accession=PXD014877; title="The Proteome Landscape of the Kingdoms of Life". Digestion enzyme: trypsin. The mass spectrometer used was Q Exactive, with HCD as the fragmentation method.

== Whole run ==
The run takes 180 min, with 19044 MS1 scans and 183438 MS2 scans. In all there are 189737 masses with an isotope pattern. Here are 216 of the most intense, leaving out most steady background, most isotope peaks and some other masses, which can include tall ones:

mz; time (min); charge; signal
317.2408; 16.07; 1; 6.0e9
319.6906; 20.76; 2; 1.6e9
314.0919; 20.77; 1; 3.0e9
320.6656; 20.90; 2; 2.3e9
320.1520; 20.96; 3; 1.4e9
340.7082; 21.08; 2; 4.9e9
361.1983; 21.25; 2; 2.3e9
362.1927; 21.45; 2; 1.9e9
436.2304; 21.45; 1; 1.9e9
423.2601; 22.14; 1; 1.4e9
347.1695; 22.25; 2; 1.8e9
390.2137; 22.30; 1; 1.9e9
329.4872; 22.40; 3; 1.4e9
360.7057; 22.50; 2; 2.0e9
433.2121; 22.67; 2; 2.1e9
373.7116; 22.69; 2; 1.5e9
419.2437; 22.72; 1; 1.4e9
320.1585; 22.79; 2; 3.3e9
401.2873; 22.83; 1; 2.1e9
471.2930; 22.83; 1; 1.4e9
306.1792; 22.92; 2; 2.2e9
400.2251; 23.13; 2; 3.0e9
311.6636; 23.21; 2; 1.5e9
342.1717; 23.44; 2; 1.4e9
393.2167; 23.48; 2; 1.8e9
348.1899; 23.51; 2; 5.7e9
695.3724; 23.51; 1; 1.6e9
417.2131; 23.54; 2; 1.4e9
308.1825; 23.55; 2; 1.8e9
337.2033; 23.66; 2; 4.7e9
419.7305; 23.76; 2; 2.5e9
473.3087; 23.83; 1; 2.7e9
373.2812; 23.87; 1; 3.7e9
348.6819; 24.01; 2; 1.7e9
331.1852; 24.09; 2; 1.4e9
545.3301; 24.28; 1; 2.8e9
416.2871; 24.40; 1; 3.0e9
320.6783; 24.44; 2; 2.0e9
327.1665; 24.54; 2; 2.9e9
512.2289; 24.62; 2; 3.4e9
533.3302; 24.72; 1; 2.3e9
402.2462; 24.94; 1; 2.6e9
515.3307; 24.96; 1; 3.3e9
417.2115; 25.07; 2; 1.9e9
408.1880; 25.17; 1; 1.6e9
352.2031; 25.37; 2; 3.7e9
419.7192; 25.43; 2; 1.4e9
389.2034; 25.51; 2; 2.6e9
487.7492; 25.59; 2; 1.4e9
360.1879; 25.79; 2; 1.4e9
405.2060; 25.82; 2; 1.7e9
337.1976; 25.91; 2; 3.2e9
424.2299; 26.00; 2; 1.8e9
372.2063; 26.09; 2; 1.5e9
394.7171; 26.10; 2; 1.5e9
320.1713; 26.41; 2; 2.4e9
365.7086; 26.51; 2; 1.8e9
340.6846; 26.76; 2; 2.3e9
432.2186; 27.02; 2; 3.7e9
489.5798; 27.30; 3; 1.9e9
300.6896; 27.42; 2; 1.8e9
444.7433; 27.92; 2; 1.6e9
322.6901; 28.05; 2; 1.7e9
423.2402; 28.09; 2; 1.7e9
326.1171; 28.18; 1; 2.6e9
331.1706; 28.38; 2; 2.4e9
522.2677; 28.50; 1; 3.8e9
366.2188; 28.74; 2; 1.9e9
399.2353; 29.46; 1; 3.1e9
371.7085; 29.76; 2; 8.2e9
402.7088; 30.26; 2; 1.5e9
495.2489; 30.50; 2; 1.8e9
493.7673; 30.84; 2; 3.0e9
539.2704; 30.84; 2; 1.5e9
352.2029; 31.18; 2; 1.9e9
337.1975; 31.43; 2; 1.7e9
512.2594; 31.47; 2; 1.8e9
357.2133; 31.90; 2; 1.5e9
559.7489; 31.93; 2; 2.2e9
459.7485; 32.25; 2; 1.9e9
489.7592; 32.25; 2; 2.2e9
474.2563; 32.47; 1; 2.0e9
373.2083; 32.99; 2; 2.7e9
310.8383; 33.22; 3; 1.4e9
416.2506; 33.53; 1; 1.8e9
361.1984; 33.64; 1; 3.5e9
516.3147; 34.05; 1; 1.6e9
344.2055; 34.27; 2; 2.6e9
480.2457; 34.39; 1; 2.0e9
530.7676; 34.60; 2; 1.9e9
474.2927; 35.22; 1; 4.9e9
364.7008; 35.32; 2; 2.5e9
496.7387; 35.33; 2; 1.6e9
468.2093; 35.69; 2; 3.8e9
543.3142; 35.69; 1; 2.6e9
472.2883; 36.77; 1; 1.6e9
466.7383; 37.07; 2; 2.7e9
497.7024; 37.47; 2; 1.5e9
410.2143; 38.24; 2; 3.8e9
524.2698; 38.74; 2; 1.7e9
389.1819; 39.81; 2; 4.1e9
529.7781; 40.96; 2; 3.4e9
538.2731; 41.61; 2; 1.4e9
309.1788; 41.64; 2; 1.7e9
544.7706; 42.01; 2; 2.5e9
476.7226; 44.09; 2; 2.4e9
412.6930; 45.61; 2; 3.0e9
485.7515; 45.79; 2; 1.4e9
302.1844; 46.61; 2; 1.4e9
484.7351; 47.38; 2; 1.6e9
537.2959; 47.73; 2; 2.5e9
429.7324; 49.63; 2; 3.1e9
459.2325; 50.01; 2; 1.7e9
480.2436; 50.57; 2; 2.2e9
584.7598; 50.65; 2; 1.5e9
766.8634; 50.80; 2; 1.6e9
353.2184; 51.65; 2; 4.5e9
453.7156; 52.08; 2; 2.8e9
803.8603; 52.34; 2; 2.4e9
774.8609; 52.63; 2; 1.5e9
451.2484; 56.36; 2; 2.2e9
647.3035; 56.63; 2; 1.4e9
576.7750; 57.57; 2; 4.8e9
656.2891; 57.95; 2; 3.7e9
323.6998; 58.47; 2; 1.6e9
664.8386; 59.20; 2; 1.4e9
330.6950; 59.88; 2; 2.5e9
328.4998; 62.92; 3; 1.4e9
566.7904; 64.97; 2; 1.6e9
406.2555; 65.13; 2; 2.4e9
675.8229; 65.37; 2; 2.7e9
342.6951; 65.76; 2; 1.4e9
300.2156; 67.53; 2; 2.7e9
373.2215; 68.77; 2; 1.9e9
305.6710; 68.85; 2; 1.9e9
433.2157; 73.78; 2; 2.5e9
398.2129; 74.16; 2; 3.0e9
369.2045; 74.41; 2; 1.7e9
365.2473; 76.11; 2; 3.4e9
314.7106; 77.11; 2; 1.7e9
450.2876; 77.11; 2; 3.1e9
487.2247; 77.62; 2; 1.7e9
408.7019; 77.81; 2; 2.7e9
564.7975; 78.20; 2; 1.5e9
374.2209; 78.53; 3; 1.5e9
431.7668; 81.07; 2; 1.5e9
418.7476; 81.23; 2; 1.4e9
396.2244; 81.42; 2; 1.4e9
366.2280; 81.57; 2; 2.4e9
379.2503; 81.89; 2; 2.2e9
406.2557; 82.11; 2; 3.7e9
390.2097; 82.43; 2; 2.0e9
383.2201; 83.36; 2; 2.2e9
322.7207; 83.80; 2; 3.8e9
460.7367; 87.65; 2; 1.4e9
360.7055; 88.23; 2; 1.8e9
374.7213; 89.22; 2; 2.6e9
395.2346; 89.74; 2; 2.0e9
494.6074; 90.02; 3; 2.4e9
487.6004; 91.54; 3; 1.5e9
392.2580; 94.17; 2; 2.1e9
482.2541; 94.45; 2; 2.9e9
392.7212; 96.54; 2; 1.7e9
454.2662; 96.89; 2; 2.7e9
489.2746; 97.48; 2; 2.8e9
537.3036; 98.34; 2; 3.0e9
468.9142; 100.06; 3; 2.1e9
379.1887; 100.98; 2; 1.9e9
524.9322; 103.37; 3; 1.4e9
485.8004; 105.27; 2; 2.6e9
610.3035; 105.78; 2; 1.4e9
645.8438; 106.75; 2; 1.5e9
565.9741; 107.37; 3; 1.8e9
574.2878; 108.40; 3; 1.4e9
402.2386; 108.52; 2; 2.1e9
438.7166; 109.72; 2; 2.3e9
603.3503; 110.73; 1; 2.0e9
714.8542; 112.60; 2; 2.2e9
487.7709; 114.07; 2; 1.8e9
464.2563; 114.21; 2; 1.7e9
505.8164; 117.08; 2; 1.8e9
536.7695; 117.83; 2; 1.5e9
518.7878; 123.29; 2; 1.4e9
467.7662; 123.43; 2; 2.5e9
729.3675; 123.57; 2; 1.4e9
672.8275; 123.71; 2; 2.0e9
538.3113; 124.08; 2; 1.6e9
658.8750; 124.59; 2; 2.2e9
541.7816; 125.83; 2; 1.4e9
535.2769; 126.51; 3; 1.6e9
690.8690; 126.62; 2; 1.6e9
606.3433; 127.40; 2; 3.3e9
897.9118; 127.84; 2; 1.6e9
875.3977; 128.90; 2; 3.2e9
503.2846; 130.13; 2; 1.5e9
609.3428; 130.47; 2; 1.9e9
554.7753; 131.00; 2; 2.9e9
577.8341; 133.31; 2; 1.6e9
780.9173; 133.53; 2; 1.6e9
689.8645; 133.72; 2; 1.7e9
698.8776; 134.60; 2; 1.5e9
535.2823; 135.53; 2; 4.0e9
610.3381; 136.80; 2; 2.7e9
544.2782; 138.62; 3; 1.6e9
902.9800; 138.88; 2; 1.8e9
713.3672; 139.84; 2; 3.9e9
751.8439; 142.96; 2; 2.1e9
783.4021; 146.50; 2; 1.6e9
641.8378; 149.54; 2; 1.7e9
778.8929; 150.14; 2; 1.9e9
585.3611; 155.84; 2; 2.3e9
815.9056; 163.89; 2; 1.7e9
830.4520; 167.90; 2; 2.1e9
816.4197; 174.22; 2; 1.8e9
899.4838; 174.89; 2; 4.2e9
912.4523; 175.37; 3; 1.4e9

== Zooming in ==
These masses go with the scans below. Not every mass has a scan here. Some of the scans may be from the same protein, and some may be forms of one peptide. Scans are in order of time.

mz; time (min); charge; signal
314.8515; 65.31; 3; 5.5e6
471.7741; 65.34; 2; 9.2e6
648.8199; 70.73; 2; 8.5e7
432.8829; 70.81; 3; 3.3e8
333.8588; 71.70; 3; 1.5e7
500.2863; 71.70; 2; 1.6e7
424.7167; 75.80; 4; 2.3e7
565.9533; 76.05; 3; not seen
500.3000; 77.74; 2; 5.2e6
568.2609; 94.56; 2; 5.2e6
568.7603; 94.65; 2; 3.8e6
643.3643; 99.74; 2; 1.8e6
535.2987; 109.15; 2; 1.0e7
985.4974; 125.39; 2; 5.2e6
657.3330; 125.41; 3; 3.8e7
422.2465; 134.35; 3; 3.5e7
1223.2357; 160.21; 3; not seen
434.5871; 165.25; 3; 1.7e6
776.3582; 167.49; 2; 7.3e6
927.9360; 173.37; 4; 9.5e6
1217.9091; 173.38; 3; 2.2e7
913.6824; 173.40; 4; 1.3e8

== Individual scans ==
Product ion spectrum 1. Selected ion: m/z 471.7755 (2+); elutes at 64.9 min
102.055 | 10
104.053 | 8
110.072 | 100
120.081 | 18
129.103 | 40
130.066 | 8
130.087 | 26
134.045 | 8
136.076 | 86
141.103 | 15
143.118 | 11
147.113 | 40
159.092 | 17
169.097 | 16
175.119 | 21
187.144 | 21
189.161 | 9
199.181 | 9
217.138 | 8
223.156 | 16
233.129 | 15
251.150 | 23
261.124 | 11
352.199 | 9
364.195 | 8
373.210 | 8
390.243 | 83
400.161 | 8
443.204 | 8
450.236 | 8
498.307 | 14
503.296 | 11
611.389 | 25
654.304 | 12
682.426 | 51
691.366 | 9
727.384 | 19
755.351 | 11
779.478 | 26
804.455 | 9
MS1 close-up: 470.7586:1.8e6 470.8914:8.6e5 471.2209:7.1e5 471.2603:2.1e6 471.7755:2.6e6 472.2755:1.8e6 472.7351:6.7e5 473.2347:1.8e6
Proposed peptides:
1) YPAITHLK (99%)
Protein: Mediator of RNA polymerase II transcription subunit 16 (MED16, A0A8V1A4D8)
Peak labels:
- immonium H, 110.072
- y1-H2O, 129.103
- y1-NH3, 130.087
- immonium Y, 136.076
- internal PA-CO, 141.103
- y1, 147.113
- internal PA, 169.097
- internal HL-CO, 223.156
- a2, 233.129
- internal HL, 251.150
- b2, 261.124
- internal ITH, 352.199
- y7++, 390.243
- y4, 498.307
- y5, 611.389
- y6, 682.426
- y7, 779.478

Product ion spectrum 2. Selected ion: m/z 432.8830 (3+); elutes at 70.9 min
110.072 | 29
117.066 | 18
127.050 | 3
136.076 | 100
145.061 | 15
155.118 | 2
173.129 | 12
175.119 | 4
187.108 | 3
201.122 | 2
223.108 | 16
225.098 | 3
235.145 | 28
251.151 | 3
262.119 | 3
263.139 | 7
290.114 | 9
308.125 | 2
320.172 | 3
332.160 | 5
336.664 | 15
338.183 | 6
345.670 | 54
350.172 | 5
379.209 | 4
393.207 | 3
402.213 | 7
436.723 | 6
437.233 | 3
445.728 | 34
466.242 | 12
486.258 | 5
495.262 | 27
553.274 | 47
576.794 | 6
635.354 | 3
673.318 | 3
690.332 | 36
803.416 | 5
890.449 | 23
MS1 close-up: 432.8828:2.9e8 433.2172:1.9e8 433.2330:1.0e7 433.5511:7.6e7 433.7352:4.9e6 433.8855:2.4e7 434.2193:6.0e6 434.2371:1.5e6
Proposed peptides:
1) GSYVSIHSSGFR (99%)
Protein: Spliceosome RNA helicase DDX39B (DDX39B, Q5ZHZ0) (or a close relative)
Peak labels:
- immonium H, 110.072
- a2, 117.066
- b2-H2O, 127.050
- immonium Y, 136.076
- b2, 145.061
- internal SI-CO, 173.129
- y1, 175.119
- internal VS, 187.108
- internal SI, 201.122
- internal HS, 225.098
- internal YV-CO, 235.145
- internal IH, 251.151
- internal YV, 263.139
- b3-H2O, 290.114
- b3, 308.125
- internal SIH-H2O, 320.172
- internal SYV-H2O, 332.160
- y6-H2O++, 336.664
- internal SIH, 338.183
- y6++, 345.670
- internal SYV, 350.172
- y3, 379.209
- y7-H2O++, 393.207
- y7++, 402.213
- y8-H2O++, 436.723
- y8++, 445.728
- y4, 466.242
- y9-H2O++, 486.258
- y9++, 495.262
- y5, 553.274
- y10++, 576.794
- y6, 690.332
- y7, 803.416
- y8, 890.449

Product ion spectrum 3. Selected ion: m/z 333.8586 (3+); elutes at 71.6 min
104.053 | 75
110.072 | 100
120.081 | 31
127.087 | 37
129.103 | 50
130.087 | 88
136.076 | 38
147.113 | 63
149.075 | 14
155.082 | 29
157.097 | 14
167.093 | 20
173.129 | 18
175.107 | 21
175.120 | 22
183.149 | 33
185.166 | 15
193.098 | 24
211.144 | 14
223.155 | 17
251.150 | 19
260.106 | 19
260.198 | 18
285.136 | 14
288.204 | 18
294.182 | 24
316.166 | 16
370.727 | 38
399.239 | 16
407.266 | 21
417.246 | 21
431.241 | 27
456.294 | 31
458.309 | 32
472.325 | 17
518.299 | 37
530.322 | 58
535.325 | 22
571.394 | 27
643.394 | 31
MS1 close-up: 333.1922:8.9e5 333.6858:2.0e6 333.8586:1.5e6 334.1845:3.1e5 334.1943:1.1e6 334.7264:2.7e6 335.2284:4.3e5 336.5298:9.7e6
Proposed peptides:
1) TTGPLVHFK (99%)
Protein: Mediator of RNA polymerase II transcription subunit 16 (MED16, A0A8V1A4D8)
Peak labels:
- immonium H, 110.072
- immonium F, 120.081
- y1-H2O, 129.103
- y1-NH3, 130.087
- y1, 147.113
- a2, 175.107
- y2, 294.182
- y6++, 370.727
- y7++, 399.239
- y3, 431.241
- y5, 643.394

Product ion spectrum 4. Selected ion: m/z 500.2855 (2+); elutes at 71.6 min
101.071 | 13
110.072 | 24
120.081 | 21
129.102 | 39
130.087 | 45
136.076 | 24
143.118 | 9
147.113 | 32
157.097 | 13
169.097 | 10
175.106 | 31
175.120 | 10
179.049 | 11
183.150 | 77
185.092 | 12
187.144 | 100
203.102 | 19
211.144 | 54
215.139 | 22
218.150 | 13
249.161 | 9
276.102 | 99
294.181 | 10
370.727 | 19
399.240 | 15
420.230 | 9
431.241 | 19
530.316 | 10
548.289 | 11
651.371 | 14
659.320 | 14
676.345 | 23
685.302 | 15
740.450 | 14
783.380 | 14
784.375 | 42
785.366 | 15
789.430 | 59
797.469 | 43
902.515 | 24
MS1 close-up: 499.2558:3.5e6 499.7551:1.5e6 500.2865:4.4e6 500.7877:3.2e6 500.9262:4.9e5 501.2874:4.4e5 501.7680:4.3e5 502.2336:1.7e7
Same neutral mass as scan 3, in a different charge state and at about the same time. Shared peaks include that scan's y1, y2, y3, y6++ and y7++.
Proposed peptides:
1) TTGPLVHFK (98%)
Protein: Mediator of RNA polymerase II transcription subunit 16 (MED16, A0A8V1A4D8)
Peak labels:
- immonium H, 110.072
- immonium F, 120.081
- y1-H2O, 129.102
- y1-NH3, 130.087
- y1, 147.113
- a2, 175.106
- b2-H2O, 185.092
- b2, 203.102
- y2, 294.181
- y6++, 370.727
- y7++, 399.240
- y3, 431.241
- y4, 530.316
- y6, 740.450
- y7, 797.469
Probably mixed in: PLIQQAMAK (2+), giving b2 211.144, y2 218.150, y4 420.230, y5 548.289, y6 676.345, y7 789.430, y8 902.515

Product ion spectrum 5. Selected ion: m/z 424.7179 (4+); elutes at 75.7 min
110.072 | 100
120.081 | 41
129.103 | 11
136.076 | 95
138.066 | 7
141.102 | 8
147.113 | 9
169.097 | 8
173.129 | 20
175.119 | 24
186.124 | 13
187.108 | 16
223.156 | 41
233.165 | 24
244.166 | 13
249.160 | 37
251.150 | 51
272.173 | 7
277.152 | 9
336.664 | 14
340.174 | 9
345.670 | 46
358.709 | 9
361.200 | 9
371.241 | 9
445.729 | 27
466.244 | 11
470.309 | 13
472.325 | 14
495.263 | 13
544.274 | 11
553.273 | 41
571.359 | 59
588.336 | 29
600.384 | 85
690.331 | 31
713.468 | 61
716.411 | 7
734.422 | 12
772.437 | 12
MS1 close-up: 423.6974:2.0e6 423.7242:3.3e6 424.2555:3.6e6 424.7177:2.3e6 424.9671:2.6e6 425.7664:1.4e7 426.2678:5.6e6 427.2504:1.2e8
Relative to scan 2, the neutral mass is about 399.22 Da heavier. Recurring here: that scan's y1, y4, y5, y6, y6++, y8++ and y9++. Shifted by that mass: scan 2's b2 to 544.274 (b5 here).
Proposed peptides:
1) DVK(+57.02)GSYVSIHSSGFR (60%)
2) (+57.02)-DVKGSYVSIHSSGFR (10%)
Protein: Spliceosome RNA helicase DDX39B (DDX39B, Q5ZHZ0) (or a close relative), if the peptide is right
Peak labels (top candidate):
- immonium H, 110.072
- immonium F, 120.081
- immonium Y, 136.076
- y1, 175.119
- a2, 187.108
- internal IH-CO, 223.156
- internal IH, 251.150
- y6-H2O++, 336.664
- y6++, 345.670
- y3-H2O, 361.200
- y8++, 445.729
- y4, 466.244
- y9++, 495.263
- b5, 544.274
- y5, 553.273
- y6, 690.331

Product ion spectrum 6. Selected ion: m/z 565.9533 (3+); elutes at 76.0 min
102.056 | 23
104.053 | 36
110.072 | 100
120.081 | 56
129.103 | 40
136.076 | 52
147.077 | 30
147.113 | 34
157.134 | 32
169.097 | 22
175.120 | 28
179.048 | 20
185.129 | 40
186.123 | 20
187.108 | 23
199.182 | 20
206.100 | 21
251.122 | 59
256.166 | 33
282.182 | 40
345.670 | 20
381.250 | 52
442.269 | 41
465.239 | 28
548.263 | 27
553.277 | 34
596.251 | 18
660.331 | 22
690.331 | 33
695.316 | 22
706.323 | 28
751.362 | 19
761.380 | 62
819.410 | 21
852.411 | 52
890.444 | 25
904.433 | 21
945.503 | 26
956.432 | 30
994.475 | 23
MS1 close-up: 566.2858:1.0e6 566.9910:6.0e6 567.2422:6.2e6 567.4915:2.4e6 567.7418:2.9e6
Proposed peptides:
1) DVK(+57.02)GSYVSIHSSGFR (35%)
Protein: Spliceosome RNA helicase DDX39B (DDX39B, Q5ZHZ0) (or a close relative), if the peptide is right
Peak labels:
- immonium H, 110.072
- immonium F, 120.081
- immonium Y, 136.076
- y1, 175.120
- a2, 187.108
- y6++, 345.670
- y5, 553.277
- y6, 690.331
- b14++, 761.380
- y8, 890.444

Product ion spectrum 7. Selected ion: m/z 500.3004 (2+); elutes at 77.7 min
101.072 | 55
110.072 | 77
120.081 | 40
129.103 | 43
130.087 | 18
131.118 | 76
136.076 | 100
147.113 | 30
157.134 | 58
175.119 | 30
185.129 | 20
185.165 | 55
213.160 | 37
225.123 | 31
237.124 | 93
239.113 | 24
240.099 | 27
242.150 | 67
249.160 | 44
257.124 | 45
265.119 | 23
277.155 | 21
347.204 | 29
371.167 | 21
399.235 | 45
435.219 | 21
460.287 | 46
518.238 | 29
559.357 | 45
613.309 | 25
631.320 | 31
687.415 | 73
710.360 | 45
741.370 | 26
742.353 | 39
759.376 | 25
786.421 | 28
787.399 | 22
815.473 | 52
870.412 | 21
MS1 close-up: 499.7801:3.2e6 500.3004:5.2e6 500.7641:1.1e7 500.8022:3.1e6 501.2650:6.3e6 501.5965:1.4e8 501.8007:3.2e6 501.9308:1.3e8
Proposed peptides:
1) ALQQVLATR (99%)
Protein: Mediator of RNA polymerase II transcription subunit 16 (MED16, A0A8V1A4D8)
Peak labels:
- immonium Q, 101.072
- a2, 157.134
- y1, 175.119
- b2, 185.129
- y3, 347.204
- y7-H2O++, 399.235
- y4, 460.287
- y5, 559.357
- y6, 687.415
- y7, 815.473

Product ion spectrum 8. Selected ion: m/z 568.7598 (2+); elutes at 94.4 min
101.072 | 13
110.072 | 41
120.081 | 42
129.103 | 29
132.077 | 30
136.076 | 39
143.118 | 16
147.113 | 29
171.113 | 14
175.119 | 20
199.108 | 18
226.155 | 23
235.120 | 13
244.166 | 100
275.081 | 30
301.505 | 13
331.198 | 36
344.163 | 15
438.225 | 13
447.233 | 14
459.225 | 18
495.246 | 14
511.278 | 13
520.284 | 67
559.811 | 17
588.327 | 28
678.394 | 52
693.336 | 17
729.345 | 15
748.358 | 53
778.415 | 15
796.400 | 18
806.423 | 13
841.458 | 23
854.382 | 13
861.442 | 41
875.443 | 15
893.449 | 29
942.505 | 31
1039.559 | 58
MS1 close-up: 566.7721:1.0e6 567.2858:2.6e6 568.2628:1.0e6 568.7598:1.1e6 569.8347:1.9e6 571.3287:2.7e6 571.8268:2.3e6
Proposed peptides:
1) NC(+57.02)LC(+57.02)GGLWR as its M+1 isotope (99%)
Protein: Mediator of RNA polymerase II transcription subunit 16 (MED16, A0A8V1A4D8)
Peak labels:
- y1, 175.119
- b2, 275.081
- y5, 588.327
- y6, 748.358
- y7, 861.442

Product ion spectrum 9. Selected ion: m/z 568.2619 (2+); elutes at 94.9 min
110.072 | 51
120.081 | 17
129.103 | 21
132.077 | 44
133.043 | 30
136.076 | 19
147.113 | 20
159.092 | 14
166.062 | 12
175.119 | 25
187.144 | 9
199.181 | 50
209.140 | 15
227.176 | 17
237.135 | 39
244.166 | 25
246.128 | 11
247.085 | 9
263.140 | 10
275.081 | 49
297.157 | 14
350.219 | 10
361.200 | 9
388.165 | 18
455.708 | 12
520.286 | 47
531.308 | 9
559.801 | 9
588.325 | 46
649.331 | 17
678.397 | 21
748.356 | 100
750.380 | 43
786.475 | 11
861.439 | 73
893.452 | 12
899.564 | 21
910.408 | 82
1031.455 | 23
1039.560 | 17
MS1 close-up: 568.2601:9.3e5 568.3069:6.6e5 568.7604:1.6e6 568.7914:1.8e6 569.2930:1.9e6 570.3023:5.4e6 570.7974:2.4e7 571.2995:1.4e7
Proposed peptides:
1) NC(+57.02)LC(+57.02)GGLWR (99%)
Protein: Mediator of RNA polymerase II transcription subunit 16 (MED16, A0A8V1A4D8)
Peak labels:
- immonium C(cam), 133.043
- immonium W, 159.092
- y1, 175.119
- a2, 247.085
- b2, 275.081
- y2, 361.200
- b3, 388.165
- y4, 531.308
- y5, 588.325
- y6, 748.356
- y7, 861.439

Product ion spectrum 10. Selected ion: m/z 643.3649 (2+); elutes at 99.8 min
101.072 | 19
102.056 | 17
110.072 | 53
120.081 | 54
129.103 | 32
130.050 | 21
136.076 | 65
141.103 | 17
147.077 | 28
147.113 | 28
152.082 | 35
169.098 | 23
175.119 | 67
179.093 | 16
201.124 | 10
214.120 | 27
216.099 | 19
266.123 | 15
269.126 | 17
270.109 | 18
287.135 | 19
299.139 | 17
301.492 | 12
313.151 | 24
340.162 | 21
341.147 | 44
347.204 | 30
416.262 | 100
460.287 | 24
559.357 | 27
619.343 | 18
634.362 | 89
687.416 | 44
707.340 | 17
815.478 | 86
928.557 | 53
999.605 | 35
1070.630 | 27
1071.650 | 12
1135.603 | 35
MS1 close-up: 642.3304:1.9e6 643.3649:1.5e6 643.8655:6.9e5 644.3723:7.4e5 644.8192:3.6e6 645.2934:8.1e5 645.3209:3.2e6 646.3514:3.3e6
Compared with scan 7, this peptide measures about 286.13 Da heavier. Shared peaks include that scan's y1, y3, y4, y5, y6 and y7.
Proposed peptides:
1) QSAALQQVLATR (99%)
Protein: Mediator of RNA polymerase II transcription subunit 16 (MED16, A0A8V1A4D8)
Peak labels:
- a1, 101.072
- y1, 175.119
- b2, 216.099
- b3-H2O, 269.126
- b3-NH3, 270.109
- b3, 287.135
- b4-H2O, 340.162
- b4-NH3, 341.147
- y3, 347.204
- y4, 460.287
- y5, 559.357
- precursor-H2O++, 634.362
- y6, 687.416
- y7, 815.478
- y8, 928.557
- y9, 999.605
- y10, 1070.630

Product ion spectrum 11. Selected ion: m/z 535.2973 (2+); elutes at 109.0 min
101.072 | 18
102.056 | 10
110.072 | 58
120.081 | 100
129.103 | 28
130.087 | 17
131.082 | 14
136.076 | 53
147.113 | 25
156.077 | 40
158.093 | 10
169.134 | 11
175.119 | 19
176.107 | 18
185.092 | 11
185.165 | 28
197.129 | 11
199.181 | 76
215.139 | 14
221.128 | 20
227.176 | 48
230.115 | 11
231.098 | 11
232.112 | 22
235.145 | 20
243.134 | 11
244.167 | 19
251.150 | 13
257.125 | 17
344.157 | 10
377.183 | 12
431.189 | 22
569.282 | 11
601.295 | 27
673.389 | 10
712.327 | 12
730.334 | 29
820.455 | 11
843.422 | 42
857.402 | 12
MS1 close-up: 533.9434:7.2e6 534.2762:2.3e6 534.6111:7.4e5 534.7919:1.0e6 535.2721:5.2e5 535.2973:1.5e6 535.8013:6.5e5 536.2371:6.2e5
Proposed peptides:
1) LLLEGISSTH (99%)
Protein: Endophilin-B1 (SH3GLB1, Q5ZIR1) (or a close relative)
Peak labels:
- immonium E, 102.056
- immonium H, 110.072
- y1, 156.077
- a2, 199.181
- b2, 227.176
- y2, 257.125
- y3, 344.157
- y4, 431.189
- y6, 601.295
- y7-H2O, 712.327
- y7, 730.334
- y8, 843.422

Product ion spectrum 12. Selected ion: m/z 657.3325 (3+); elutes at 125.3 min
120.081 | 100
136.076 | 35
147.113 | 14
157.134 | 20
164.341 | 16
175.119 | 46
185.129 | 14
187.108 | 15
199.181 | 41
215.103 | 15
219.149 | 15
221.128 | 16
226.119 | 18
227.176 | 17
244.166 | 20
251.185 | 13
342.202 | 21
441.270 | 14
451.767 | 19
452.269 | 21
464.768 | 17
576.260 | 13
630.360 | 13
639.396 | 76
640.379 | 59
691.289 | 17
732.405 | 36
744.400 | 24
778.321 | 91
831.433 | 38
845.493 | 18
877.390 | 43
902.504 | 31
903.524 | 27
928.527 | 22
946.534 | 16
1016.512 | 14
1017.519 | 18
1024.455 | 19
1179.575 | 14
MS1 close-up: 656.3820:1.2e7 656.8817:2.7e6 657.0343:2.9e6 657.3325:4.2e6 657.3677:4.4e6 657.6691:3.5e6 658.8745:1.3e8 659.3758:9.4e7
Proposed peptides:
1) FGTK(+57.02)GLAITFVSDENDAK (35%)
Protein: Spliceosome RNA helicase DDX39B (DDX39B, Q5ZHZ0) (or a close relative), if the peptide is right
Peak labels:
- immonium F, 120.081
- y1, 147.113
- b9-H2O++, 464.768
- y5, 576.260
- y6, 691.289
- b7, 732.405
- y7, 778.321
- b8, 845.493
- y8, 877.390
- b9-H2O, 928.527
- b9, 946.534
- y9, 1024.455

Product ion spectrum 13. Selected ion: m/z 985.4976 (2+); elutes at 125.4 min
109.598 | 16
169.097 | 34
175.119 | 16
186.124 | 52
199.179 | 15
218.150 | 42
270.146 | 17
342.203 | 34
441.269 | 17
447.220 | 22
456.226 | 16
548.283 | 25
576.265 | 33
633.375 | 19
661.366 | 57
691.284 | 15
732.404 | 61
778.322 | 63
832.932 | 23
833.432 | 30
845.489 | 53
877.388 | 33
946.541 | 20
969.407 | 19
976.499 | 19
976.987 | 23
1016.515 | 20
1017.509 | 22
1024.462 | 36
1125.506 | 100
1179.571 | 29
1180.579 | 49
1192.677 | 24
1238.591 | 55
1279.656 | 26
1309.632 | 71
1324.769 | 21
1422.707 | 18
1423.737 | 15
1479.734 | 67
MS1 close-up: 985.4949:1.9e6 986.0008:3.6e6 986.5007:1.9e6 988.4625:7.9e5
Proposed peptides:
1) FGTK(+57.02)GLAITFVSDENDAK (85%)
Protein: Spliceosome RNA helicase DDX39B (DDX39B, Q5ZHZ0) (or a close relative)
Peak labels:
- y2, 218.150
- y4, 447.220
- b5, 548.283
- y5, 576.265
- a6, 633.375
- b6, 661.366
- y6, 691.284
- b7, 732.404
- y7, 778.322
- y15++, 832.932
- y15++ M+1, 833.432
- b8, 845.489
- y8, 877.388
- b9, 946.541
- precursor-H2O++, 976.499
- precursor-NH3++, 976.987
- y9, 1024.462
- y10, 1125.506
- b11, 1192.677
- y11, 1238.591
- y12, 1309.632
- y13, 1422.707
- y14, 1479.734

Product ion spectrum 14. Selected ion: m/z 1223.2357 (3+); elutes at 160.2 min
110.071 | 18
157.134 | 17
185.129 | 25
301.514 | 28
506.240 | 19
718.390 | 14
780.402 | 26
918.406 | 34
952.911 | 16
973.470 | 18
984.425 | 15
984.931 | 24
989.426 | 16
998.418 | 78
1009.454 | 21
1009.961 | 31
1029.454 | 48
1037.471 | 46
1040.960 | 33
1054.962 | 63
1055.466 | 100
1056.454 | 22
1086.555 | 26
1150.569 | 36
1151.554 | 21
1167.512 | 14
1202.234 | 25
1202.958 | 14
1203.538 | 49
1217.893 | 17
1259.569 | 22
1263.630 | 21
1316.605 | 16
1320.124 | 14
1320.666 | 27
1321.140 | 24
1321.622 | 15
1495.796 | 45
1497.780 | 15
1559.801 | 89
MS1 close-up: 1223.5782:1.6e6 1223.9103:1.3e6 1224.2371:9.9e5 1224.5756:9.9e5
Proposed peptides:
1) AIVDC(+57.02)GFEHPSEVQHEC(+57.02)IPQAILGM(+15.99)DVLC(+57.02)QAK (90%)
Protein: Spliceosome RNA helicase DDX39B (DDX39B, Q5ZHZ0) (or a close relative)
Peak labels:
- immonium H, 110.071
- a2, 157.134
- b2, 185.129
- y4, 506.240
- y6, 718.390
- y14++, 780.402
- b16++, 918.406
- y9-CH4SO, 973.470
- b17-H2O++, 989.426
- b17++, 998.418
- b9, 1029.454
- y9, 1037.471
- b18++, 1054.962
- b18++ M+1, 1055.466
- y10-CH4SO, 1086.555
- y10, 1150.569
- b20++, 1167.512
- b22++, 1259.569
- y11, 1263.630
- y23++, 1320.124
- y14-CH4SO, 1495.796
- y14, 1559.801

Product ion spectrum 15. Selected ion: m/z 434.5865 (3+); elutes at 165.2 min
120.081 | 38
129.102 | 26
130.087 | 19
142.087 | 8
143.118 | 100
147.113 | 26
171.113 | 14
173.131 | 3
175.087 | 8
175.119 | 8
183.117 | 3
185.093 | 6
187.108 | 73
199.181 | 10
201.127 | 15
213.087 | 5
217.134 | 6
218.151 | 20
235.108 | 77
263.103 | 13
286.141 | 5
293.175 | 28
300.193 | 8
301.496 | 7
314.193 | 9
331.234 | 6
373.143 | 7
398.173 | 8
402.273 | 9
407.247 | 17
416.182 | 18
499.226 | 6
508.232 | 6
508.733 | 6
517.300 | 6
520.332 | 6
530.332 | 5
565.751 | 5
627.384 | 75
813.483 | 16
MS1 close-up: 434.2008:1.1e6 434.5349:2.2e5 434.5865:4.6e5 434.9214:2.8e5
Proposed peptides:
1) DFLLK(+58.01)PELLR (55%)
2) DFLLK(+58.01)PEILR (20%)
Protein: Spliceosome RNA helicase DDX39B (DDX39B, Q5ZHZ0) (or a close relative), if the peptide is right
Peak labels (top candidate):
- immonium F, 120.081
- y1, 175.119
- a2, 235.108
- b2, 263.103
- y5++, 314.193
- y6++, 407.247
- y8++, 520.332
- y4, 530.332
- y5, 627.384
- y6, 813.483

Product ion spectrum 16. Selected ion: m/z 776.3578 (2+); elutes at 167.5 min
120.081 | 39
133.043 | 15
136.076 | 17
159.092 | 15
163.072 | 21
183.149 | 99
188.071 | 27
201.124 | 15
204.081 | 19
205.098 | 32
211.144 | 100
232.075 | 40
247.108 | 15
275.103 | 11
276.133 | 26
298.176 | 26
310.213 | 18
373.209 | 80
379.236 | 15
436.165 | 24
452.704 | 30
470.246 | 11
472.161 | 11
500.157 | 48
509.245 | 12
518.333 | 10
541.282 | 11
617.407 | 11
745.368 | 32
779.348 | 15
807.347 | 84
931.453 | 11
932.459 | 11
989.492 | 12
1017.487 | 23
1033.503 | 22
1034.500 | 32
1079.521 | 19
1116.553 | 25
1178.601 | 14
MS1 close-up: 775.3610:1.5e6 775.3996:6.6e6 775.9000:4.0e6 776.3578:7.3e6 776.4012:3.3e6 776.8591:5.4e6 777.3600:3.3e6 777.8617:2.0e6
Proposed peptides:
1) SDHC(+57.02)PPIPLVC(+57.02)AW (99%)
Protein: Mediator of RNA polymerase II transcription subunit 16 (MED16, A0A8V1A4D8)
Peak labels:
- immonium C(cam), 133.043
- immonium W, 159.092
- y1, 205.098
- y2, 276.133
- internal PLV, 310.213
- y3, 436.165
- b8++, 452.704
- internal PLVC(+57.02), 470.246
- a4, 472.161
- b4, 500.157
- b9++, 509.245
- internal PPIPL, 518.333
- internal PLVC(+57.02)A, 541.282
- internal PPIPLV, 617.407
- y6, 745.368
- a7, 779.348
- b7, 807.347
- a9, 989.492
- b9, 1017.487
- b10, 1116.553

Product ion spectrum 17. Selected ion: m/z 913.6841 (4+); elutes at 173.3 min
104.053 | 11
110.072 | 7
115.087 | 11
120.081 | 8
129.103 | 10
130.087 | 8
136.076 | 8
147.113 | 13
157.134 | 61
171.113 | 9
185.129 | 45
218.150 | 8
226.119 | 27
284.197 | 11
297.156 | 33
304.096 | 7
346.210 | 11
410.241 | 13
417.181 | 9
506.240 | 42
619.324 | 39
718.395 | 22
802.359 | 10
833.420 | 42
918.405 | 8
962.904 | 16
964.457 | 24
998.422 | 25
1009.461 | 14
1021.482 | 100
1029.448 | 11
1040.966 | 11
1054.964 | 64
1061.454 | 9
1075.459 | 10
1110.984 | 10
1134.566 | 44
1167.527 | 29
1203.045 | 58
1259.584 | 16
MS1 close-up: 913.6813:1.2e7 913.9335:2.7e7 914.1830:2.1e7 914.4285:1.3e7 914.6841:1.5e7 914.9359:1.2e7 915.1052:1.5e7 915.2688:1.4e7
Relative to scan 14, the neutral mass is about 15.98 Da lighter. Recurring here: scan 14's b9, b16++, b17++, b18++, b20++, b22++, y4 and y6. Moved by the same mass: that scan's y9 to 1021.482, y10 to 1134.566.
Proposed peptides:
1) AIVDC(+57.02)GFEHPSEVQHEC(+57.02)IPQAILGMDVLC(+57.02)QAK (99%)
Protein: Spliceosome RNA helicase DDX39B (DDX39B, Q5ZHZ0) (or a close relative)
Peak labels:
- immonium M, 104.053
- immonium H, 110.072
- immonium F, 120.081
- y1-H2O, 129.103
- y1-NH3, 130.087
- y1, 147.113
- a2, 157.134
- internal LG, 171.113
- b2, 185.129
- y2, 218.150
- internal PQ, 226.119
- b3, 284.197
- internal PQA, 297.156
- internal GMD, 304.096
- y3, 346.210
- internal IPQA, 410.241
- internal LGMD, 417.181
- y4, 506.240
- y5, 619.324
- y6, 718.395
- b21+++, 802.359
- y7, 833.420
- b16++, 918.405
- y8, 964.457
- b17++, 998.422
- y9, 1021.482
- b9, 1029.448
- b18++, 1054.964
- y10, 1134.566
- b20++, 1167.527
- b21++, 1203.045
- b22++, 1259.584

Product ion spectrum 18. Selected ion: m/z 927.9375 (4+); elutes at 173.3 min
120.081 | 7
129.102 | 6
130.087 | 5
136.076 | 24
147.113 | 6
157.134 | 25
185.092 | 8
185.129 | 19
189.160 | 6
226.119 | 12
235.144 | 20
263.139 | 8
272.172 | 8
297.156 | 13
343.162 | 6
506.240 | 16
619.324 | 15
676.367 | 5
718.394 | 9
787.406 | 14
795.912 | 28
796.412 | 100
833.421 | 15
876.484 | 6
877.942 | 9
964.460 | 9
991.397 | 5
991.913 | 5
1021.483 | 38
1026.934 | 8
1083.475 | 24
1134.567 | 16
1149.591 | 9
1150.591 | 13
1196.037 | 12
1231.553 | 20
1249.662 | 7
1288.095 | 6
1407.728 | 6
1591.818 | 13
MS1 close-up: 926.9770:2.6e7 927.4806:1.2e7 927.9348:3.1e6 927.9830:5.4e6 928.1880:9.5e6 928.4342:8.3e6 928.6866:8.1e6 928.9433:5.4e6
Proposed peptides:
1) AIVDC(+57.02)GFEH(+57.02)PSEVQHEC(+57.02)IPQAILGMDVLC(+57.02)QAK (15%)
2) AIVDC(+57.02)GFEHPSEVQH(+57.02)EC(+57.02)IPQAILGMDVLC(+57.02)QAK (15%)
Protein: Spliceosome RNA helicase DDX39B (DDX39B, Q5ZHZ0) (or a close relative), if the peptide is right
Peak labels (top candidate):
- immonium F, 120.081
- y1-H2O, 129.102
- y1-NH3, 130.087
- y1, 147.113
- a2, 157.134
- internal PS, 185.092
- b2, 185.129
- internal PQ, 226.119
- internal PQA, 297.156
- y4, 506.240
- y5, 619.324
- y6, 718.394
- y7, 833.421
- y8, 964.460
- y9, 1021.483
- b17++, 1026.934
- b18++, 1083.475
- y10, 1134.567
- b20++, 1196.037
- b21++, 1231.553
- b22++, 1288.095

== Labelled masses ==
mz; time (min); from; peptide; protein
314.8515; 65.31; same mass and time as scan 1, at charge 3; YPAITHLK; MED16
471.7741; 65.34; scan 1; YPAITHLK; MED16
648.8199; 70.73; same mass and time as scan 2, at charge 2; GSYVSIHSSGFR; DDX39B (or a close relative)
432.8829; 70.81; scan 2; GSYVSIHSSGFR; DDX39B (or a close relative)
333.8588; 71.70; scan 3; TTGPLVHFK; MED16
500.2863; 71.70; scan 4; TTGPLVHFK; MED16
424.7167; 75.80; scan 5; DVK(+57.02)GSYVSIHSSGFR (uncertain); DDX39B (or a close relative), if the peptide is right
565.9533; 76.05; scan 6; DVK(+57.02)GSYVSIHSSGFR (only a guess); DDX39B (or a close relative), if the peptide is right
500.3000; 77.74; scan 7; ALQQVLATR; MED16
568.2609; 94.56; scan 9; NC(+57.02)LC(+57.02)GGLWR; MED16
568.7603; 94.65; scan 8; NC(+57.02)LC(+57.02)GGLWR as its M+1 isotope; MED16
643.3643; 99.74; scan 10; QSAALQQVLATR; MED16
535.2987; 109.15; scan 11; LLLEGISSTH; SH3GLB1 (or a close relative)
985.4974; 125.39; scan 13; FGTK(+57.02)GLAITFVSDENDAK; DDX39B (or a close relative)
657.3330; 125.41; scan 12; FGTK(+57.02)GLAITFVSDENDAK (only a guess); DDX39B (or a close relative), if the peptide is right
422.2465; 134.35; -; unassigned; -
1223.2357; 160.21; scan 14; AIVDC(+57.02)GFEHPSEVQHEC(+57.02)IPQAILGM(+15.99)DVLC(+57.02)QAK; DDX39B (or a close relative)
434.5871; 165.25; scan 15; DFLLK(+58.01)PELLR (uncertain); DDX39B (or a close relative), if the peptide is right
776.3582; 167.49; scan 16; SDHC(+57.02)PPIPLVC(+57.02)AW; MED16
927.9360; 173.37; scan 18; AIVDC(+57.02)GFEH(+57.02)PSEVQHEC(+57.02)IPQAILGMDVLC(+57.02)QAK (only a guess); DDX39B (or a close relative), if the peptide is right
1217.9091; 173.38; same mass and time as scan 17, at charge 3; AIVDC(+57.02)GFEHPSEVQHEC(+57.02)IPQAILGMDVLC(+57.02)QAK; DDX39B (or a close relative)
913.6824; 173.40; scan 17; AIVDC(+57.02)GFEHPSEVQHEC(+57.02)IPQAILGMDVLC(+57.02)QAK; DDX39B (or a close relative)

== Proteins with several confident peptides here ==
- Scans 1, 3, 4, 7, 8, 9, 10 and 16: 6 peptides of Mediator of RNA polymerase II transcription subunit 16 (MED16, A0A8V1A4D8). These scans cover residues 72-84, 323-330, 470-478, 560-571 and 872-880 of its 887 residues.
- Scans 2, 13, 14 and 17: 3 peptides of Spliceosome RNA helicase DDX39B (DDX39B, Q5ZHZ0). These scans cover residues 37-48, 59-90 and 381-398 of its 428 residues. Each could also come from a close relative. Scans 5, 6, 12, 15 and 18 may belong here too.